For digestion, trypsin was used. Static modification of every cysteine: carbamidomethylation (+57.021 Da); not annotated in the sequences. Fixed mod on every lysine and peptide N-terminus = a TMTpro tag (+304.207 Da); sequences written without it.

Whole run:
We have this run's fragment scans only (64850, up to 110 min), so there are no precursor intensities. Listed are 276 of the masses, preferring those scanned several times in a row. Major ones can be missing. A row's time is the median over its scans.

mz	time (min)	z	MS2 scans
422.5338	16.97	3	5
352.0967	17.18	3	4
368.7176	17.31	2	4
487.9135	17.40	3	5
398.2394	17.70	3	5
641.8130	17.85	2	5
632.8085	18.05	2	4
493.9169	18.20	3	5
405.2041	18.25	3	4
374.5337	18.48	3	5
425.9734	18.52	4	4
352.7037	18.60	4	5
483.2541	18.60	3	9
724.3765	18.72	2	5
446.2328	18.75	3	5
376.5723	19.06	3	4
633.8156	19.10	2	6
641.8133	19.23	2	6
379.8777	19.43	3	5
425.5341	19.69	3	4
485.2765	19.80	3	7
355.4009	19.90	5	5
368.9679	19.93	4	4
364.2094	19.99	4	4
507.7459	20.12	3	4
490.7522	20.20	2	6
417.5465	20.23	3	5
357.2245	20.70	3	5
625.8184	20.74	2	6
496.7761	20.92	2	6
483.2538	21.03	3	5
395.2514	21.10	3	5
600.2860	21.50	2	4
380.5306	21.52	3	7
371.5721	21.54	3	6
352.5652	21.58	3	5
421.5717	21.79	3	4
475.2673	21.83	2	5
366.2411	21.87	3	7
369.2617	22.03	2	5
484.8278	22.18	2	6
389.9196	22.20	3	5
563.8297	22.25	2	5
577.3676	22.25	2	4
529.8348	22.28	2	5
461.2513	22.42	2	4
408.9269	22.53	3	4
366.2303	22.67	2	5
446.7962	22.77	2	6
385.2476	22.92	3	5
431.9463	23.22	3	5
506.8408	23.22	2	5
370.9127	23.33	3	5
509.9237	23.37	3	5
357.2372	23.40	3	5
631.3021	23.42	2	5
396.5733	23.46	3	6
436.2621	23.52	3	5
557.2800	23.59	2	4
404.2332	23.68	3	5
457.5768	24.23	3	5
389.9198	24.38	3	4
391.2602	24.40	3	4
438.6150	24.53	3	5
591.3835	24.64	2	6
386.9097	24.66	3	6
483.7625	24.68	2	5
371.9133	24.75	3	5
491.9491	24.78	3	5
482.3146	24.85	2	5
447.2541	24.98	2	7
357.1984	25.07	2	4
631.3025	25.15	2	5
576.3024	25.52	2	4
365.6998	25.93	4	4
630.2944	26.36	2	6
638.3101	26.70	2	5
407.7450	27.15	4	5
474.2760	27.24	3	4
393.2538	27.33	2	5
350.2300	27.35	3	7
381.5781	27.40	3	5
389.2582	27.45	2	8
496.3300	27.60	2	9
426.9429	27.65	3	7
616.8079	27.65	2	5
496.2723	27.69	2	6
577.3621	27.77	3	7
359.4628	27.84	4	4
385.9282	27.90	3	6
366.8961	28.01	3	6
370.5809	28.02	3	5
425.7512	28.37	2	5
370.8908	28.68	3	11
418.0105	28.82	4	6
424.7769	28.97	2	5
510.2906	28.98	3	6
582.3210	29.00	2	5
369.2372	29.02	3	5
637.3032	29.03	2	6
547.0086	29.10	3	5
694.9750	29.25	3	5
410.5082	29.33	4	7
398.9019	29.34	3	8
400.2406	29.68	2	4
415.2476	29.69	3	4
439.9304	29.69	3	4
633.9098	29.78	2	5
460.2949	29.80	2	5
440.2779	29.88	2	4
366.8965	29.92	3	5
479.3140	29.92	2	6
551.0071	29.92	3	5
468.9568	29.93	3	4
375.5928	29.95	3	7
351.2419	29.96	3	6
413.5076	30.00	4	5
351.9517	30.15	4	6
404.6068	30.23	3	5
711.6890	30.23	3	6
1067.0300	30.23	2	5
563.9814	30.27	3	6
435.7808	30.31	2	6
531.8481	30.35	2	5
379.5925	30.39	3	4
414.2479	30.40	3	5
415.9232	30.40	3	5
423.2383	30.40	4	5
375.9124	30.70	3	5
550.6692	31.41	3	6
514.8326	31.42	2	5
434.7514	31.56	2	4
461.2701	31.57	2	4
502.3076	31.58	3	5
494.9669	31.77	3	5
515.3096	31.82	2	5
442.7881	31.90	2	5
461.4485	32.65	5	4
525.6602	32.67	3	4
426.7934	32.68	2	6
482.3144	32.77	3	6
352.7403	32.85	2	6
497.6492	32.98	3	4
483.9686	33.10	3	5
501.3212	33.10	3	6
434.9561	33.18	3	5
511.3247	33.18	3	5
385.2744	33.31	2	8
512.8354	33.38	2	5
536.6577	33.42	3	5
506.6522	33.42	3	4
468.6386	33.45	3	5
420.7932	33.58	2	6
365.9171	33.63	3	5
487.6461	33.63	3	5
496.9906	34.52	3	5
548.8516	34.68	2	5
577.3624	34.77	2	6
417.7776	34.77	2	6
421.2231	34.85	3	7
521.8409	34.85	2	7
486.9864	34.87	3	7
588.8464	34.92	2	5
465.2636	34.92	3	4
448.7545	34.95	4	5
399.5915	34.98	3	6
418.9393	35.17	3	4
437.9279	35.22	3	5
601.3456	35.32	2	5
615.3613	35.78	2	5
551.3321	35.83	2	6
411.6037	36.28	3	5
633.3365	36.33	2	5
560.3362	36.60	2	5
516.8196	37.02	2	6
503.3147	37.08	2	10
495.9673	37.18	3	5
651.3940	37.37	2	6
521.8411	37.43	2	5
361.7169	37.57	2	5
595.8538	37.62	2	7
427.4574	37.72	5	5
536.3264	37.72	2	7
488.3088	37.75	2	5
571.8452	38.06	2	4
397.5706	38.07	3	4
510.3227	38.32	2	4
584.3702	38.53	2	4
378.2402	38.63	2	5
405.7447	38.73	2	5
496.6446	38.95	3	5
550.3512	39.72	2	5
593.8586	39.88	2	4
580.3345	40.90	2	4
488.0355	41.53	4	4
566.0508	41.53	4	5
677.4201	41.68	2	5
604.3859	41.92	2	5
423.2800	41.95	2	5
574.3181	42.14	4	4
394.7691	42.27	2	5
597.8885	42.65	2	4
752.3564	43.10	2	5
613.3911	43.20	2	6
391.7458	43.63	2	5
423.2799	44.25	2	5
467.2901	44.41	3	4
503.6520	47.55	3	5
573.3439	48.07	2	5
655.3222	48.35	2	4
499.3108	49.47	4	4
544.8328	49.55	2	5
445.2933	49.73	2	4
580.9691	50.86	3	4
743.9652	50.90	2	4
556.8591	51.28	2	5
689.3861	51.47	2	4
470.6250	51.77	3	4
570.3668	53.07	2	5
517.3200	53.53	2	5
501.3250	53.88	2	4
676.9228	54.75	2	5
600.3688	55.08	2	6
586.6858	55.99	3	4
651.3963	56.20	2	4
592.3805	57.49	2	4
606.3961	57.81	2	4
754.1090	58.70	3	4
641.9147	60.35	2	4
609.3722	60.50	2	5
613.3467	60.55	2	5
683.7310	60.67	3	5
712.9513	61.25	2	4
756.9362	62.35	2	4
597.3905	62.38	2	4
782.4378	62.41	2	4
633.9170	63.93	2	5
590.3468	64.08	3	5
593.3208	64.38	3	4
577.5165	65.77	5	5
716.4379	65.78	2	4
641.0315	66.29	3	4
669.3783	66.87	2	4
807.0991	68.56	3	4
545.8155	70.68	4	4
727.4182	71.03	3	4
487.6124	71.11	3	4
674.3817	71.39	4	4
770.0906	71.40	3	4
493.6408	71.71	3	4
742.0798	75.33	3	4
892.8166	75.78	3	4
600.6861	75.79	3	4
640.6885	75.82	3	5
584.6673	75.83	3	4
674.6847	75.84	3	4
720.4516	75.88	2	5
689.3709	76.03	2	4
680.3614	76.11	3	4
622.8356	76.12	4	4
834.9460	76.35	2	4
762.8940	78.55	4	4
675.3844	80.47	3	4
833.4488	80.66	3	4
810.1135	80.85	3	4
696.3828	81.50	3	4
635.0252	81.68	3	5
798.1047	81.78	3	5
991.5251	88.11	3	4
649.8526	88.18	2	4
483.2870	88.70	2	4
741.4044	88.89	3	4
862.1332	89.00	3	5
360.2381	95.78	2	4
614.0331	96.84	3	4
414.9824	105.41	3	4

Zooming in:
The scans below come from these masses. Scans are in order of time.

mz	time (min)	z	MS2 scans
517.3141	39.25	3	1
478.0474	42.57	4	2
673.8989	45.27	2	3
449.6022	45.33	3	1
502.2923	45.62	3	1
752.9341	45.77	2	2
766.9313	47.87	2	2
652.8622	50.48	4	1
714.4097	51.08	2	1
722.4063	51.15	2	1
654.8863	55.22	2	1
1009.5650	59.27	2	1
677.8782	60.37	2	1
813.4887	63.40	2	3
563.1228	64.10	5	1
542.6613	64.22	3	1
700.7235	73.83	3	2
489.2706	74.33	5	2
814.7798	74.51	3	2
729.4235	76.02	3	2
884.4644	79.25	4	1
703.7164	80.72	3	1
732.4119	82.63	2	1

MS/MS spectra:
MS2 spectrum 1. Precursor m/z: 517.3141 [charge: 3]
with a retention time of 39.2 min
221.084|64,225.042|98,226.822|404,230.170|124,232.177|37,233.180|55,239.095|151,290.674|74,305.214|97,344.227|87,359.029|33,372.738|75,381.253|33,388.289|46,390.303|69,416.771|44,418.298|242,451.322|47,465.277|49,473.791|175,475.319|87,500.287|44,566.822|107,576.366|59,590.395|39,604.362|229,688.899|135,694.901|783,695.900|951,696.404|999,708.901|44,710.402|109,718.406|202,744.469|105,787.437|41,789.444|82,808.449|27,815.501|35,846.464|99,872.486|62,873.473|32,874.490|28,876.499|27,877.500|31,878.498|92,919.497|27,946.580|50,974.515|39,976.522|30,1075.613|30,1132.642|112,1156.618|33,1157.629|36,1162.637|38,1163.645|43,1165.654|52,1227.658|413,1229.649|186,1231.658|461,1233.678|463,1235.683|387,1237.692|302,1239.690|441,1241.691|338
Rank 1: LGENAGPKR
Certainty: almost certain
Labelled peaks:
y4(2+)	381.253
y5(2+) +A	416.771
y6 +N	946.580
y6(2+)	473.791
y7 +E	1075.613
y8 +G	1132.642
y8(2+)	566.822
b1 +L	418.298
b2 +G	475.319
b3 +E	604.362
b4 +N	718.406
b5 +A	789.444
b6 +G	846.464
y2-NH3	590.395
y3-NH3(2+)	344.227
y4-NH3	744.469
y4-NH3(2+)	372.738
y5-NH3	815.501
y6-NH3(2+)	465.277
a1	390.303
a3	576.366
intact tag	305.214

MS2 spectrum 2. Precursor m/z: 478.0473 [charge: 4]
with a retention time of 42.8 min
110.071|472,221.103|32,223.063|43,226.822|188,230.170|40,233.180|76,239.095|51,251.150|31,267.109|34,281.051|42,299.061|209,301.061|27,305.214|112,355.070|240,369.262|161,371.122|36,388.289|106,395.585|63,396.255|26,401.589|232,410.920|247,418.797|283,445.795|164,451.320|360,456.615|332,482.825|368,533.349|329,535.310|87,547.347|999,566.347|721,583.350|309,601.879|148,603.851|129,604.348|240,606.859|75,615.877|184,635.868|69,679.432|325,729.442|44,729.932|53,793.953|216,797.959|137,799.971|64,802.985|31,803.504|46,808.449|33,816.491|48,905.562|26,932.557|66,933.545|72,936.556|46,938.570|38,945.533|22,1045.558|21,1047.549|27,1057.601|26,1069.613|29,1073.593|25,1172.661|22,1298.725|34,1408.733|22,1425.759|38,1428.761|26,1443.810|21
Rank 1: KVQEHLN[Deamidated]K
Certainty: almost certain
Labelled peaks:
y1 +K	451.320
y2 +N[Deamidated]	566.347
y3 +L	679.432
y4 +H	816.491
y5 +E	945.533
y6 +Q	1073.593
y7 +V	1172.661
b1(2+) +K	369.262
b2(2+) +V	418.797
b3(2+) +Q	482.825
b4(2+) +E	547.347
b5(2+) +H	615.877
b5(3+)	410.920
b7(2+) +LN[Deamidated]	729.932
int(HL)	251.150
int(EH)	267.109
imm(H)	110.071
intact tag	305.214

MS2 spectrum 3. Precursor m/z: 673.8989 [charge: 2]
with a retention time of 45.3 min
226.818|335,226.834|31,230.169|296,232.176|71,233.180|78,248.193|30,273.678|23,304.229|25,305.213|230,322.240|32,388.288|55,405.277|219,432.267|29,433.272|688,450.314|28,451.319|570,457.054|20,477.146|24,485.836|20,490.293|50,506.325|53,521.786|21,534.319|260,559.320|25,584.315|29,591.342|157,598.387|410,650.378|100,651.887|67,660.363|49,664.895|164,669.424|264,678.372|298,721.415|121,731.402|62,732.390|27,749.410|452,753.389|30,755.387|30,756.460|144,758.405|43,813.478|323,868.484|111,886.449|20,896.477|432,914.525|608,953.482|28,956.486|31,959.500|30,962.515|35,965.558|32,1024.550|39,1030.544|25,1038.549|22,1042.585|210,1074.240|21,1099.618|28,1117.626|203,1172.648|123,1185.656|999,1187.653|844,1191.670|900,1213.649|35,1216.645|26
Rank 1: QTGSAFK
Certainty: almost certain
Labelled peaks:
y1 +K	451.319
y2 +F	598.387
y3 +A	669.424
y4 +S	756.460
y5 +G	813.478
y6 +T	914.525
b1 +Q	433.272
b2 +T	534.319
b3 +G	591.342
b4 +S	678.372
b5 +A	749.410
b6 +F	896.477
b4-H2O	660.363
b5-H2O	731.402
b5-NH3	732.390
a1	405.277
a2	506.325
a4	650.378
a5	721.415
a6	868.484
precursor-H2O(2+)	664.895
intact tag	305.213

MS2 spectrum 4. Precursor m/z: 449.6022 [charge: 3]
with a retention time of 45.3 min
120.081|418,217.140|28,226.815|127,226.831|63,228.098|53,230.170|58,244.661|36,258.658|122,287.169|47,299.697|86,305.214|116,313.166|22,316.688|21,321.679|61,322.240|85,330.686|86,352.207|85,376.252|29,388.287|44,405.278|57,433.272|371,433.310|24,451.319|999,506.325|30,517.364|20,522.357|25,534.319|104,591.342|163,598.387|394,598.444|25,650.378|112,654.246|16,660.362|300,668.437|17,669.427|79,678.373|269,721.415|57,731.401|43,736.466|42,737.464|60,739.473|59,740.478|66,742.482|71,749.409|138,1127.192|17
Same neutral mass as scan 3, in a different charge state and at about the same time. Recurring here: that scan's b1, b2, b3, b4, b5, y1, y2 and y3.
Rank 1: QTGSAFK
Certainty: almost certain
Labelled peaks:
y1 +K	451.319
y2 +F	598.387
y2(2+)	299.697
y3 +A	669.427
b1 +Q	433.272
b2 +T	534.319
b3 +G	591.342
b4 +S	678.373
b5 +A	749.409
y1-H2O	433.310
b4-H2O	660.362
b5-H2O	731.401
a1	405.278
a2	506.325
a4	650.378
a5	721.415
imm(F)	120.081
intact tag	305.214

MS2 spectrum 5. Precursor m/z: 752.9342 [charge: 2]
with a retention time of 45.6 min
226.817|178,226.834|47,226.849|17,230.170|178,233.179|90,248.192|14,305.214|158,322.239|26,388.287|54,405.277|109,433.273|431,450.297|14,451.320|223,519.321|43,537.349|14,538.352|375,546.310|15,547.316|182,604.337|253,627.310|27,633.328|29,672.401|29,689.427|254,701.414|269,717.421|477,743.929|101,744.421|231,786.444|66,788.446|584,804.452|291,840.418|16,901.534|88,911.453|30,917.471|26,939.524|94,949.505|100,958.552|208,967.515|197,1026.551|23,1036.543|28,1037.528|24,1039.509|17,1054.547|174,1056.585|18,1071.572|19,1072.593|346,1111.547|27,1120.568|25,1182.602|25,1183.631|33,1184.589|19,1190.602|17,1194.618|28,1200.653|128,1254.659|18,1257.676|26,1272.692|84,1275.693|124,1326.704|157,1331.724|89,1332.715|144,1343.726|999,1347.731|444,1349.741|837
Rank 1: QNGISYSK
Certainty: almost certain
Labelled peaks:
y1 +K	451.320
y2 +S	538.352
y3 +Y	701.414
y4 +S	788.446
y5 +I	901.534
y6 +G	958.552
y7 +N	1072.593
b1 +Q	433.273
b2 +N	547.316
b3 +G	604.337
b4 +I	717.421
b5 +S	804.452
b6 +Y	967.515
b7 +S	1054.547
b5-H2O	786.444
b6-H2O	949.505
b7-H2O	1036.543
b7-NH3	1037.528
a1	405.277
a2	519.321
a4	689.427
a6	939.524
a7	1026.551
precursor-H2O(2+)	743.929
precursor-NH3(2+)	744.421
intact tag	305.214

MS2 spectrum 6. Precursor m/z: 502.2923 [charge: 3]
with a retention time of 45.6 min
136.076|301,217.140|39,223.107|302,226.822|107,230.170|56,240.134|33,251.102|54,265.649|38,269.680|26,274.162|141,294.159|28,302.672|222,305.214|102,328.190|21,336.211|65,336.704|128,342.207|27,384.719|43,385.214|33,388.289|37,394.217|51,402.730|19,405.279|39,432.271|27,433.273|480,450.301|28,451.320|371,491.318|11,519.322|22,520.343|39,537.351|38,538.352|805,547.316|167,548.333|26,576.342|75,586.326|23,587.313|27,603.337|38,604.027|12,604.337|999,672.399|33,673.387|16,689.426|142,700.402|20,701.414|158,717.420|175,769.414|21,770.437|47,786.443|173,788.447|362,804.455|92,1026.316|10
The same neutral mass as scan 5, in a different charge state and at about the same time. Recurring here: scan 5's b2, b3, b4, b5, y1, y2, y3 and y4.
Rank 1: QNGISYSK
Certainty: almost certain
Labelled peaks:
y1 +K	451.320
y2 +S	538.352
y2(2+)	269.680
y3 +Y	701.414
y4 +S	788.447
b1 +Q	433.273
b2 +N	547.316
b3 +G	604.337
b4 +I	717.420
b5 +S	804.455
y2-H2O	520.343
y3-H2O(2+)	342.207
y4-H2O	770.437
b3-H2O	586.326
b3-NH3	587.313
b4-NH3	700.402
b5-H2O	786.443
a1	405.279
a2	519.322
a3	576.342
a4	689.426
int(SY-CO)	223.107
int(SY)	251.102
imm(Y)	136.076
intact tag	305.214

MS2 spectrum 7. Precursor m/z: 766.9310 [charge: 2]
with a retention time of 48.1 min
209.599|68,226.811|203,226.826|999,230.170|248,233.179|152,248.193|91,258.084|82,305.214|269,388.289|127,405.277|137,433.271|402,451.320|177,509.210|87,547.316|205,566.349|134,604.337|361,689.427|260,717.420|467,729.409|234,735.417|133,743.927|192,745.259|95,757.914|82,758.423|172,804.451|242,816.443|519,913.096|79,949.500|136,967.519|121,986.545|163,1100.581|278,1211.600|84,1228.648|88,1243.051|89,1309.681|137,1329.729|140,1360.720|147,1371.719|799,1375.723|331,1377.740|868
Compared with scan 6, this peptide measures about 27.99 Da heavier. The peaks in common include scan 6's b1, b2, b3, b4, b5 and y1. Moved by the same mass: scan 6's y2 to 566.349, y3 to 729.409, y4 to 816.443.
Rank 1: QNGISYS[Formyl]K
Certainty: highly likely
Labelled peaks:
y1 +K	451.320
y2 +S[Formyl]	566.349
y3 +Y	729.409
y4 +S	816.443
y6 +GI	986.545
y7 +N	1100.581
b1 +Q	433.271
b2 +N	547.316
b3 +G	604.337
b4 +I	717.420
b5 +S	804.451
b6 +Y	967.519
b6-H2O	949.500
a1	405.277
a4	689.427
precursor-NH3(2+)	758.423
intact tag	305.214

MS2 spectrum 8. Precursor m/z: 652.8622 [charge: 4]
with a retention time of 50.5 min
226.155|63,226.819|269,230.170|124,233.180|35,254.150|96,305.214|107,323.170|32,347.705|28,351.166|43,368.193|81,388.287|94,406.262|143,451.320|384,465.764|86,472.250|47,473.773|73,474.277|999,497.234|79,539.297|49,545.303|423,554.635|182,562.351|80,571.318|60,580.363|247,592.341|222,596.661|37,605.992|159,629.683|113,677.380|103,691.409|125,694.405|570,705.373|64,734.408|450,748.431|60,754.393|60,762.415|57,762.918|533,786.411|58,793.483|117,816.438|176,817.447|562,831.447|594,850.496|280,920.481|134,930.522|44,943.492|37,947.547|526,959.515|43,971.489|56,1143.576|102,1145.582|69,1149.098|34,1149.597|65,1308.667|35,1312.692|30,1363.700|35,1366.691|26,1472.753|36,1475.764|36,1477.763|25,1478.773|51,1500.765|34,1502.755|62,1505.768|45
Rank 1: TWVGGDKDGHPGVNEK
Certainty: almost certain
Labelled peaks:
y1 +K	451.320
y2 +E	580.363
y3 +N	694.405
y3(2+)	347.705
y5 +GV	850.496
y6 +P	947.547
y6(2+)	474.277
y8(2+) +GH	571.318
y13(2+)	959.515
b1 +T	406.262
b2 +W	592.341
b3 +V	691.409
b4 +G	748.431
b6 +GD	920.481
b8(2+) +KD	734.408
b9(2+) +G	762.918
b10(2+) +H	831.447
b10(3+)	554.635
b12(3+) +PG	605.992
y2-H2O	562.351
y3-NH3	677.380
y6-NH3	930.522
y6-NH3(2+)	465.764
int(PGV)	254.150
int(PGVN)	368.193
int(PGVNE)	497.234
intact tag	305.214

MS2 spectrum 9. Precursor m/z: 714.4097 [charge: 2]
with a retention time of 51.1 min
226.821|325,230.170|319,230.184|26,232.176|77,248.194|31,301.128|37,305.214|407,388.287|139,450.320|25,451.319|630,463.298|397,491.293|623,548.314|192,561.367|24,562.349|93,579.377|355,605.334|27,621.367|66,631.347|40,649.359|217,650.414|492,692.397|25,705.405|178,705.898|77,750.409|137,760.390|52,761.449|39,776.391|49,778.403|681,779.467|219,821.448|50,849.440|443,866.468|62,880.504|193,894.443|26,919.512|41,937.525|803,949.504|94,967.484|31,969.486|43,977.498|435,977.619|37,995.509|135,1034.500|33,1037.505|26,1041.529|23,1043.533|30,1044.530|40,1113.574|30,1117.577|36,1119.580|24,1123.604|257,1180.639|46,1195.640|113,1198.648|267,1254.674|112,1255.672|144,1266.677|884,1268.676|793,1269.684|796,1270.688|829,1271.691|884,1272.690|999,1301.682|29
Rank 1: WGTEAQK
Certainty: almost certain
Labelled peaks:
y1 +K	451.319
y2 +Q	579.377
y3 +A	650.414
y5 +TE	880.504
y6 +G	937.525
b1 +W	491.293
b2 +G	548.314
b3 +T	649.359
b4 +E	778.403
b5 +A	849.440
b6 +Q	977.498
y2-H2O	561.367
y2-NH3	562.349
y4-H2O	761.449
y6-H2O	919.512
b3-H2O	631.347
b4-H2O	760.390
a1	463.298
a3	621.367
a4	750.409
a5	821.448
a6	949.504
precursor-H2O(2+)	705.405
precursor-NH3(2+)	705.898
intact tag	305.214

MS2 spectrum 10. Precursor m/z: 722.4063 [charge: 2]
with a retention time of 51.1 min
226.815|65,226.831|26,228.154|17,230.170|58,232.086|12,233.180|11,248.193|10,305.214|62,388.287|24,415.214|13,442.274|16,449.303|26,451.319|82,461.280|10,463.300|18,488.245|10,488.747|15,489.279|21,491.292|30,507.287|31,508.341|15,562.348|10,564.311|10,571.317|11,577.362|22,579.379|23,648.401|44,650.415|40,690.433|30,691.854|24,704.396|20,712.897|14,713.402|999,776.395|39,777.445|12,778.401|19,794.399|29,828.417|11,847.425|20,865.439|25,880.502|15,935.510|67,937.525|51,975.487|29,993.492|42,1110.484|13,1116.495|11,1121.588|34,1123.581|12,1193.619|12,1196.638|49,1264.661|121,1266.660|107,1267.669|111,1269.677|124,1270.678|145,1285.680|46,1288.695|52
Compared with scan 9, this peptide measures about 15.99 Da heavier. Shared peaks include that scan's y1, y2, y3, y5 and y6. Shifted by that mass: scan 9's b1 to 507.287, b2 to 564.311, b4 to 794.399, b5 to 865.439, b6 to 993.492.
Rank 1: W[Oxidation]GTEAQK
Certainty: highly likely
Labelled peaks:
y1 +K	451.319
y2 +Q	579.379
y3 +A	650.415
y5 +TE	880.502
y6 +G	937.525
b1 +W[Oxidation]	507.287
b2 +G	564.311
b4 +TE	794.399
b5 +A	865.439
b6 +Q	993.492
y2-NH3	562.348
b4-H2O	776.395
b5-H2O	847.425
b6-H2O	975.487
precursor-H2O(2+)	713.402
intact tag	305.214

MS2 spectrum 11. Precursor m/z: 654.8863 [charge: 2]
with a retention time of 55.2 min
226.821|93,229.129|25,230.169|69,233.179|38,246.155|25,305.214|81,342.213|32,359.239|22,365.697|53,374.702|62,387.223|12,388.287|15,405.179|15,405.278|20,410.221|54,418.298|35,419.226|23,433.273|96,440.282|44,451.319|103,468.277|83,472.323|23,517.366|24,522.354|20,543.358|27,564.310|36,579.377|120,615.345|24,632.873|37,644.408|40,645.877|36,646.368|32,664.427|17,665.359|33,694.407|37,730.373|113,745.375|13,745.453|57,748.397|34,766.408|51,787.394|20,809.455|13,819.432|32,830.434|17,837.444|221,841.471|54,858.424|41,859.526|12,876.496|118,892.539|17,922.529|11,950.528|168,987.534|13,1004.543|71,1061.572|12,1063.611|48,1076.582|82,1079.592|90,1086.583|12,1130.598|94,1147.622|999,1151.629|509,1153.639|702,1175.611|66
Rank 1: QMTTAIIAR
Certainty: almost certain
Labelled peaks:
y2 +AR	246.155
y3 +I	359.239
y4 +I	472.323
y5 +A	543.358
y6 +T	644.408
y7 +T	745.453
y8 +M	876.496
b1 +Q	433.273
b2 +M	564.310
b3 +T	665.359
b4 +T	766.408
b5 +A	837.444
b6 +I	950.528
b7 +I	1063.611
y2-NH3	229.129
y3-NH3	342.213
b4-H2O	748.397
b5-H2O	819.432
a1	405.278
a5	809.455
a6	922.529
precursor-H2O(2+)	645.877
precursor-NH3(2+)	646.368
int(TTAI)	387.223
int(MTTA)	405.179
intact tag	305.214

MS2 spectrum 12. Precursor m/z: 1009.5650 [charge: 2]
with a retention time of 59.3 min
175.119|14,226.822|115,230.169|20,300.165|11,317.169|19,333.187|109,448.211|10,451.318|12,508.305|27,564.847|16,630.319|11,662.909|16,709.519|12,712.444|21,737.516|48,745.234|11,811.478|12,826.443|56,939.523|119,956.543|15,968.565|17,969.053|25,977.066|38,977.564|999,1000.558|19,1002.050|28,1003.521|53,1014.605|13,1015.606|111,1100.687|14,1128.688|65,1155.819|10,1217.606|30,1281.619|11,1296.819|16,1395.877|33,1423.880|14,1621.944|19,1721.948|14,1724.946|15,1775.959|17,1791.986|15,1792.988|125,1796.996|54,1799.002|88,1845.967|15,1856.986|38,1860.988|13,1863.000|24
Rank 1: KYDIPVVM[Oxidation]DSAR
Certainty: almost certain
Labelled peaks:
y1 +R	175.119
y3 +SA	333.187
y4 +D	448.211
y9	1003.521
y11 +YD	1281.619
b1 +K	737.516
b3 +YD	1015.606
b4 +I	1128.688
b6(2+) +PV	662.909
b7 +V	1423.880
b7(2+)	712.444
y6-CH4SO	630.319
y8-CH4SO	826.443
y9-CH4SO	939.523
b9-CH4SO	1621.944
a1	709.519
a7	1395.877
precursor-CH4SO(2+)	977.564
precursor-H2O(2+)	1000.558

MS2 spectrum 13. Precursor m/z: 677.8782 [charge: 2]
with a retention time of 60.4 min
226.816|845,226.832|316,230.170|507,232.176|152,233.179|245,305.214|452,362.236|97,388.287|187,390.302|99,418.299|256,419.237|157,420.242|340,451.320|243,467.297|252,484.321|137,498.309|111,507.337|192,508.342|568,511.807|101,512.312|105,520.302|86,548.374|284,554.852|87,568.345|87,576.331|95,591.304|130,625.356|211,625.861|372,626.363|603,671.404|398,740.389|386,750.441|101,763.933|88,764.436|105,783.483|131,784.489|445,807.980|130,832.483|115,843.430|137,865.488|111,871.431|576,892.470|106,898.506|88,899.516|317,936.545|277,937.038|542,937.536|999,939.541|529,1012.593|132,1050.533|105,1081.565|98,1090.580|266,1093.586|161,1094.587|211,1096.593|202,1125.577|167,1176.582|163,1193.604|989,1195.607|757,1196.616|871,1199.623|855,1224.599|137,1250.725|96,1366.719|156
Rank 1: GTGYGMPLVR
Certainty: highly likely
Labelled peaks:
y4	484.321
y8	892.470
b1 +G	362.236
b3 +TG	520.302
b5 +YG	740.389
b6 +M	871.431
b8 +PL	1081.565
y4-NH3	467.297
a6	843.430
intact tag	305.214

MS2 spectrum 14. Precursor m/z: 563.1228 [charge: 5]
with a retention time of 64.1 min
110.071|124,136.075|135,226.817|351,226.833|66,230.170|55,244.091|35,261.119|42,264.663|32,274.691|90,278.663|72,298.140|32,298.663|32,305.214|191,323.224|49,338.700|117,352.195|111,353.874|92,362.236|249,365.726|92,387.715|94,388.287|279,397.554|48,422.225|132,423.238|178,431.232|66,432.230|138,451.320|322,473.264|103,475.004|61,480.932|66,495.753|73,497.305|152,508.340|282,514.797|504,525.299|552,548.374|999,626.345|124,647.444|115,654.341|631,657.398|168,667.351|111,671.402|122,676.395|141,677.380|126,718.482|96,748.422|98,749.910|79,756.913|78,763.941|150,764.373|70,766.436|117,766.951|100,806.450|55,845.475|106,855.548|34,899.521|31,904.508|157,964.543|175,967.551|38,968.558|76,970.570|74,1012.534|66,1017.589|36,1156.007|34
Rank 1: GYEPAEKDPITFHAVPK
Certainty: almost certain
Labelled peaks:
y1 +K	451.320
y2 +P	548.374
y2(2+)	274.691
y3 +V	647.444
y4 +A	718.482
y5 +H	855.548
y9(2+)	657.398
b1 +G	362.236
b2 +Y	525.299
b3 +E	654.341
b8(2+)	749.910
a2	497.305
a3	626.345
int(EPA)	298.140
int(EKD)	677.380
int(AEKD)	748.422
int(PAEKD)	845.475
imm(H)	110.071
imm(Y)	136.075
intact tag	305.214

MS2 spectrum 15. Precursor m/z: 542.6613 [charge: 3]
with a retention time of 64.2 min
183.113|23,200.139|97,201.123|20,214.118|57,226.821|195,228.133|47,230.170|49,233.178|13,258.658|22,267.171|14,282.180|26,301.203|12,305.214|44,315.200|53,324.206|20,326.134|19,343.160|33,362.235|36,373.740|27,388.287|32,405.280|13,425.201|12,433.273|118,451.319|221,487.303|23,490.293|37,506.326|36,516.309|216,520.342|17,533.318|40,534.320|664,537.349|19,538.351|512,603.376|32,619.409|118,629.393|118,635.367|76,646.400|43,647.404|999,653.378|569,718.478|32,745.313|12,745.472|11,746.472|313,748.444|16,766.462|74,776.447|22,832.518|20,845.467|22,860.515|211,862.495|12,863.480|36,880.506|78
Rank 1: GATLVNLDSK
Certainty: almost certain
Labelled peaks:
y1 +K	451.319
y2 +S	538.351
y3 +D	653.378
y4 +L	766.462
y5 +N	880.506
y6(2+) +V	490.293
b1 +G	362.235
b2 +A	433.273
b3 +T	534.320
b4 +L	647.404
b5 +V	746.472
b6 +N	860.515
y2-H2O	520.342
y3-H2O	635.367
y5-H2O	862.495
y5-NH3	863.480
b3-H2O	516.309
b4-H2O	629.393
a2	405.280
a3	506.326
a4	619.409
a5	718.478
a6	832.518
int(NL-CO)	200.139
int(VN)	214.118
int(NL)	228.133
int(NLD)	343.160
intact tag	305.214

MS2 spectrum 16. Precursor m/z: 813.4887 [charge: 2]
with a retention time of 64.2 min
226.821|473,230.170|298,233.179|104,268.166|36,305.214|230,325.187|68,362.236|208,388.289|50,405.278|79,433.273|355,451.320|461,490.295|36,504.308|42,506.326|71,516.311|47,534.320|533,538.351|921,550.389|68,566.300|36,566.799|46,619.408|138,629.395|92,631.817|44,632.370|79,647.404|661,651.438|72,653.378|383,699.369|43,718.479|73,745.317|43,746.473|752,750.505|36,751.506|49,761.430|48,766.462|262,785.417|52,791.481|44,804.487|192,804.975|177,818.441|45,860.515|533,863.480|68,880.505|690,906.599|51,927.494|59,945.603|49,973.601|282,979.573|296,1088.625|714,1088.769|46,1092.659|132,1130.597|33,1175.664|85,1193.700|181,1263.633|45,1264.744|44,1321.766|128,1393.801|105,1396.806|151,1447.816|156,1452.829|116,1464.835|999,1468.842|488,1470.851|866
The same neutral mass as scan 15, at another charge and at about the same time. Shared peaks include that scan's b5, b6, y1, y2, y3, y4, y5 and y6(2+).
Rank 1: GATLVNLDSK
Certainty: almost certain
Labelled peaks:
y1 +K	451.320
y2 +S	538.351
y3 +D	653.378
y4 +L	766.462
y5 +N	880.505
y6 +V	979.573
y6(2+)	490.295
y7 +L	1092.659
y8 +T	1193.700
y9 +A	1264.744
b1 +G	362.236
b2 +A	433.273
b3 +T	534.320
b4 +L	647.404
b5 +V	746.473
b6 +N	860.515
b7 +L	973.601
b8 +D	1088.625
b9 +S	1175.664
y5-NH3	863.480
b3-H2O	516.311
b4-H2O	629.395
a2	405.278
a3	506.326
a4	619.408
a5	718.479
a7	945.603
precursor-H2O(2+)	804.487
precursor-NH3(2+)	804.975
intact tag	305.214
Probably co-isolated: QAQQGGQQMPAVGVVTVK [z=3] - b2 504.308, y2 550.389, b3 632.370, y3 651.438, y4 750.505, y6 906.599

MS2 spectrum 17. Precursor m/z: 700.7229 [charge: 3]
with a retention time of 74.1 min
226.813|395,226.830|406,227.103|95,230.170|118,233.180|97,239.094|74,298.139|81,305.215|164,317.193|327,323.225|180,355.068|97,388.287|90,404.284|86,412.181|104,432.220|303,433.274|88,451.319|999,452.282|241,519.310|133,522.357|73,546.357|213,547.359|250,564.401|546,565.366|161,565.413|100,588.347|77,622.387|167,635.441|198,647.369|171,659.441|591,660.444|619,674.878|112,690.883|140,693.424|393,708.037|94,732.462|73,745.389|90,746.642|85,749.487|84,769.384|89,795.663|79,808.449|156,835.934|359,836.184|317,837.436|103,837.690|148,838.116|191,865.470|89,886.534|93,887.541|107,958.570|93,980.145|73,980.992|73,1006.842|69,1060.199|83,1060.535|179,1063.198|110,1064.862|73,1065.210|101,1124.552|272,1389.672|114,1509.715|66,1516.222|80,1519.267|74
Rank 1: FLGADGSGDLNNAIK
Certainty: almost certain
Labelled peaks:
y1 +K	451.319
y2 +I	564.401
y3 +A	635.441
y4 +N	749.487
b1 +F	452.282
b2 +L	565.366
b3 +G	622.387
b4 +A	693.424
b5 +D	808.449
b6 +G	865.470
b9 +SGD	1124.552
y4-NH3	732.462
b2-H2O	547.359
intact tag	305.215

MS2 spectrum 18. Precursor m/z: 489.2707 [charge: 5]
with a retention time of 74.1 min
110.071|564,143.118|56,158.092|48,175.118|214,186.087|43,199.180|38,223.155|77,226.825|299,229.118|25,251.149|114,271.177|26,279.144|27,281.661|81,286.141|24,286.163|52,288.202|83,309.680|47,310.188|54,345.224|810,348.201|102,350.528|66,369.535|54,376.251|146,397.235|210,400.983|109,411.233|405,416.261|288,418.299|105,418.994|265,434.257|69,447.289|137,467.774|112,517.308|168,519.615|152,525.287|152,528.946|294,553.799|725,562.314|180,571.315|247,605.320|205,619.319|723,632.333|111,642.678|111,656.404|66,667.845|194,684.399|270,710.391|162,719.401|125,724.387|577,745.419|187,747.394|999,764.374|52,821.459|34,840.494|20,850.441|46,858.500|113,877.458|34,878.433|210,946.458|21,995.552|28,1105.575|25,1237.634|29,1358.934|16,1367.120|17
Rank 1: EHIHIDGMPLHIIDTAGLR
Certainty: almost certain
Labelled peaks:
y1 +R	175.118
y2 +L	288.202
y3 +G	345.224
y4 +A	416.261
y5 +T	517.308
y6 +D	632.333
y7 +I	745.419
y8 +I	858.500
b1 +E	434.257
b2 +H	571.315
b2(2+)	286.163
b3 +I	684.399
b4 +H	821.459
b4(2+)	411.233
b5(2+) +I	467.774
b6(2+) +D	525.287
b6(3+)	350.528
b7(2+) +G	553.799
b7(3+)	369.535
b8 +M	1237.634
b8(2+)	619.319
b9(2+) +P	667.845
b10(2+) +L	724.387
b11(3+) +H	528.946
b14(3+) +IID	642.678
y1-NH3	158.092
y2-NH3	271.177
y8-H2O	840.494
a3	656.404
int(HI-CO)	223.155
int(ID)	229.118
int(HI)	251.149
int(IDG)	286.141
int(PLH)	348.201
imm(H)	110.071

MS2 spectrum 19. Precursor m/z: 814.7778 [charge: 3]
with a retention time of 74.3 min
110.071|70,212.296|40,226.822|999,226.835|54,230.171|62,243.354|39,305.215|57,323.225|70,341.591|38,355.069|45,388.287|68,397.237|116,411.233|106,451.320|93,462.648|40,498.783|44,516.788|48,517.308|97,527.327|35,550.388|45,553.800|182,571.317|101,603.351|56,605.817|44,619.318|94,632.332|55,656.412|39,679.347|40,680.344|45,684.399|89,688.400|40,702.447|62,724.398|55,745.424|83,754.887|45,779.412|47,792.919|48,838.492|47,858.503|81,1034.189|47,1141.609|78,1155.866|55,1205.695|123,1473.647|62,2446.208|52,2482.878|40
The same neutral mass as scan 18, in a different charge state and at about the same time. Shared peaks include scan 18's b4(2+), b7(2+), b8(2+), b10(2+), y5, y6, y7 and y8.
Rank 1: EHIHIDGMPLHIIDTAGLR
Certainty: almost certain
Labelled peaks:
y5	517.308
y6 +D	632.332
y7 +I	745.424
y8 +I	858.503
y11 +PLH	1205.695
y11(2+)	603.351
y14(2+) +DGM	754.887
b2 +EH	571.317
b3 +I	684.399
b4(2+) +H	411.233
b7(2+) +IDG	553.800
b8(2+) +M	619.318
b10(2+) +PL	724.398
b11(2+) +H	792.919
a3	656.412
imm(H)	110.071
intact tag	305.215

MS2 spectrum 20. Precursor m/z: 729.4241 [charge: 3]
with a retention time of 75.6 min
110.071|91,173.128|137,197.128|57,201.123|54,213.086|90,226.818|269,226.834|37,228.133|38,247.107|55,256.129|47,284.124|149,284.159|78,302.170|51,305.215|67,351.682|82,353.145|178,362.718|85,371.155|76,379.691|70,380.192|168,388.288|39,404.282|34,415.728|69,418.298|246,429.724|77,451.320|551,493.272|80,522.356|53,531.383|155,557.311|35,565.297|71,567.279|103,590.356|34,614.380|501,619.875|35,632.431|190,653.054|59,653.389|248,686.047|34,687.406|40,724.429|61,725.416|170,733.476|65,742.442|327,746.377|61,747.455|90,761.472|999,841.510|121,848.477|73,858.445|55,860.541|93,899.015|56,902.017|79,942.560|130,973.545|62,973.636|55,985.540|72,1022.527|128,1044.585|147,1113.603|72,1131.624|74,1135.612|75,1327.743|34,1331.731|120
Rank 1: ILTEPN[Deamidated]ASITVQYK
Certainty: almost certain
Labelled peaks:
y1 +K	451.320
y2 +Y	614.380
y3 +Q	742.442
y4 +V	841.510
y5 +T	942.560
b1 +I	418.298
b2 +L	531.383
b3 +T	632.431
b4 +E	761.472
b6 +PN[Deamidated]	973.545
b7 +A	1044.585
b8 +S	1131.624
y3-H2O	724.429
y3-NH3	725.416
b8-H2O	1113.603
b10-H2O	1327.743
a4	733.476
int(SI-CO)	173.128
int(SI)	201.123
int(PN[Deamidated])	213.086
int(VQ)	228.133
int(PN[Deamidated]A)	284.124
int(SIT-H2O)	284.159
int(SIT)	302.170
int(PN[Deamidated]AS)	371.155
intact tag	305.215

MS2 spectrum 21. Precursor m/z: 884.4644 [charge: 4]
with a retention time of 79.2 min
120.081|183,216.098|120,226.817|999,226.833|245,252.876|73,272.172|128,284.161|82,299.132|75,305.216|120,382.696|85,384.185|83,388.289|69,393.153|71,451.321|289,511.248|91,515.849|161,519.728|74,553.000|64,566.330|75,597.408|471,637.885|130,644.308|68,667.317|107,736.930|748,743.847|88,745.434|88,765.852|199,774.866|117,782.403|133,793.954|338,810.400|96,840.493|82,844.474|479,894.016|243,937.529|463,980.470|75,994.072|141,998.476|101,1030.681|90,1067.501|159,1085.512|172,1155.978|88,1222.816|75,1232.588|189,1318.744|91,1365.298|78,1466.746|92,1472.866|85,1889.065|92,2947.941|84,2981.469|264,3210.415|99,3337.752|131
Rank 1: FNSETS[Formyl]SFTNTISVTNPTEDFKK
Certainty: about even
Other possibilities: FNSET[Formyl]SSFTNTISVTNPTEDFKK (less likely); FNS[Formyl]ETSSFTNTISVTNPTEDFKK (less likely)
Localization is not certain.
Labelled peaks for the leading candidate:
y1 +K	451.321
y3 +FK	1030.681
y3(2+)	515.849
y5(2+) +ED	637.885
y7 +PT	1472.866
y7(2+)	736.930
y8(2+) +N	793.954
y9(2+) +T	844.474
y10(2+) +V	894.016
y11(2+) +S	937.529
y12(2+) +I	994.072
b2 +FN	566.330
b4 +SE	782.403
b6 +TS[Formyl]	998.476
b7 +S	1085.512
b8 +F	1232.588
b6-H2O	980.470
b7-H2O	1067.501
int(TN)	216.098
imm(F)	120.081
intact tag	305.216

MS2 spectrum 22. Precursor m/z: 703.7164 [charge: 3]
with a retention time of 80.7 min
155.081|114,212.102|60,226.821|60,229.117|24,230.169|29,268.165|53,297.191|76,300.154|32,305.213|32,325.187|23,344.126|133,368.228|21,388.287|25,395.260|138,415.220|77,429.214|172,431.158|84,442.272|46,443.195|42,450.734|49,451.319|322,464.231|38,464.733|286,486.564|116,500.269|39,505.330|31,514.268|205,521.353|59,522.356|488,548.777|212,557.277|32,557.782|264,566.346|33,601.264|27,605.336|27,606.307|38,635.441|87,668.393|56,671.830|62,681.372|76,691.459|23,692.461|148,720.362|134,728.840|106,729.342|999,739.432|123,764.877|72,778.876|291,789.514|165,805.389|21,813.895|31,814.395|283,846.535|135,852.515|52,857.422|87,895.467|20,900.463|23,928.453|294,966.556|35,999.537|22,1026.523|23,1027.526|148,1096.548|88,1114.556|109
Rank 1: VTYALNFTDVDDK
Certainty: highly likely
Labelled peaks:
y1 +K	451.319
y2 +D	566.346
y3 +D	681.372
y5 +DV	895.467
b2 +VT	505.330
b3 +Y	668.393
b4 +A	739.432
b5 +L	852.515
b6 +N	966.556
intact tag	305.213
Probably co-isolated: HYDHAVSPMDVALDIGPGLAK [z=4] - y2 522.356, b2 605.336, y3 635.441, y4 692.461, b3 720.362, y5 789.514, y6 846.535, b4 857.422, b5 928.453, b6 1027.526, b7 1114.556

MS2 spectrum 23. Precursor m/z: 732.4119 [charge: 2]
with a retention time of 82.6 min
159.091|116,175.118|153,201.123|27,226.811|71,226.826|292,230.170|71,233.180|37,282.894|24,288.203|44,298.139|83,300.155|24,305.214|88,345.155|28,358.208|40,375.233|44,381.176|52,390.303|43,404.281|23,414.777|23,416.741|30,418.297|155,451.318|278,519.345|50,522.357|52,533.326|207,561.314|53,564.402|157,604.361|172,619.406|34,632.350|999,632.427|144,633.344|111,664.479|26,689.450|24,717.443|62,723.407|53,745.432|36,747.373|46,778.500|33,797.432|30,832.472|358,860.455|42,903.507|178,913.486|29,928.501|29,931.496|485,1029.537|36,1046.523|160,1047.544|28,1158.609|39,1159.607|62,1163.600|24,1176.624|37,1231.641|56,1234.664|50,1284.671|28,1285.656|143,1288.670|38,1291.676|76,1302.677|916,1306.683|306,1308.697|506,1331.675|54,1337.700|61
Rank 1: LDAIDAWSIR
Certainty: almost certain
Labelled peaks:
y1 +R	175.118
y2 +I	288.203
y3 +S	375.233
y4 +W	561.314
y5 +A	632.350
y6 +D	747.373
y7 +I	860.455
y8 +A	931.496
y9 +D	1046.523
b1 +L	418.297
b2 +D	533.326
b3 +A	604.361
b4 +I	717.443
b5 +D	832.472
b6 +A	903.507
b8 +WS	1176.624
y3-NH3	358.208
y8-H2O	913.486
b8-H2O	1158.609
a1	390.303
a4	689.450
precursor-H2O(2+)	723.407
int(SI)	201.123
int(DAI)	300.155
int(AWS)	345.155
imm(W)	159.091
intact tag	305.214

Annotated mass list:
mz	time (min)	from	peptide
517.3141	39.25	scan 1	LGENAGPKR
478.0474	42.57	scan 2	KVQEHLN[Deamidated]K
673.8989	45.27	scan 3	QTGSAFK
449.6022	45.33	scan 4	QTGSAFK
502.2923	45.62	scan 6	QNGISYSK
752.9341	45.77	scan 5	QNGISYSK
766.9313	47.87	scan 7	QNGISYS[Formyl]K
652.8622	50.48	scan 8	TWVGGDKDGHPGVNEK
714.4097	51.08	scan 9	WGTEAQK
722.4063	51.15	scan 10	W[Oxidation]GTEAQK
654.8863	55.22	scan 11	QMTTAIIAR
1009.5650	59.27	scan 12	KYDIPVVM[Oxidation]DSAR
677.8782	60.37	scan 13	GTGYGMPLVR
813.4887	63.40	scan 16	GATLVNLDSK
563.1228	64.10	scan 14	GYEPAEKDPITFHAVPK
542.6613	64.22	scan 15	GATLVNLDSK
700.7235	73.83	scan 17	FLGADGSGDLNNAIK
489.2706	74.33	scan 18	EHIHIDGMPLHIIDTAGLR
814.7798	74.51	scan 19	EHIHIDGMPLHIIDTAGLR
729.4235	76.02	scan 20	ILTEPN[Deamidated]ASITVQYK
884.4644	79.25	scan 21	FNSETS[Formyl]SFTNTISVTNPTEDFKK (site uncertain)
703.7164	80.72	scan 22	VTYALNFTDVDDK
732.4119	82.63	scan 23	LDAIDAWSIR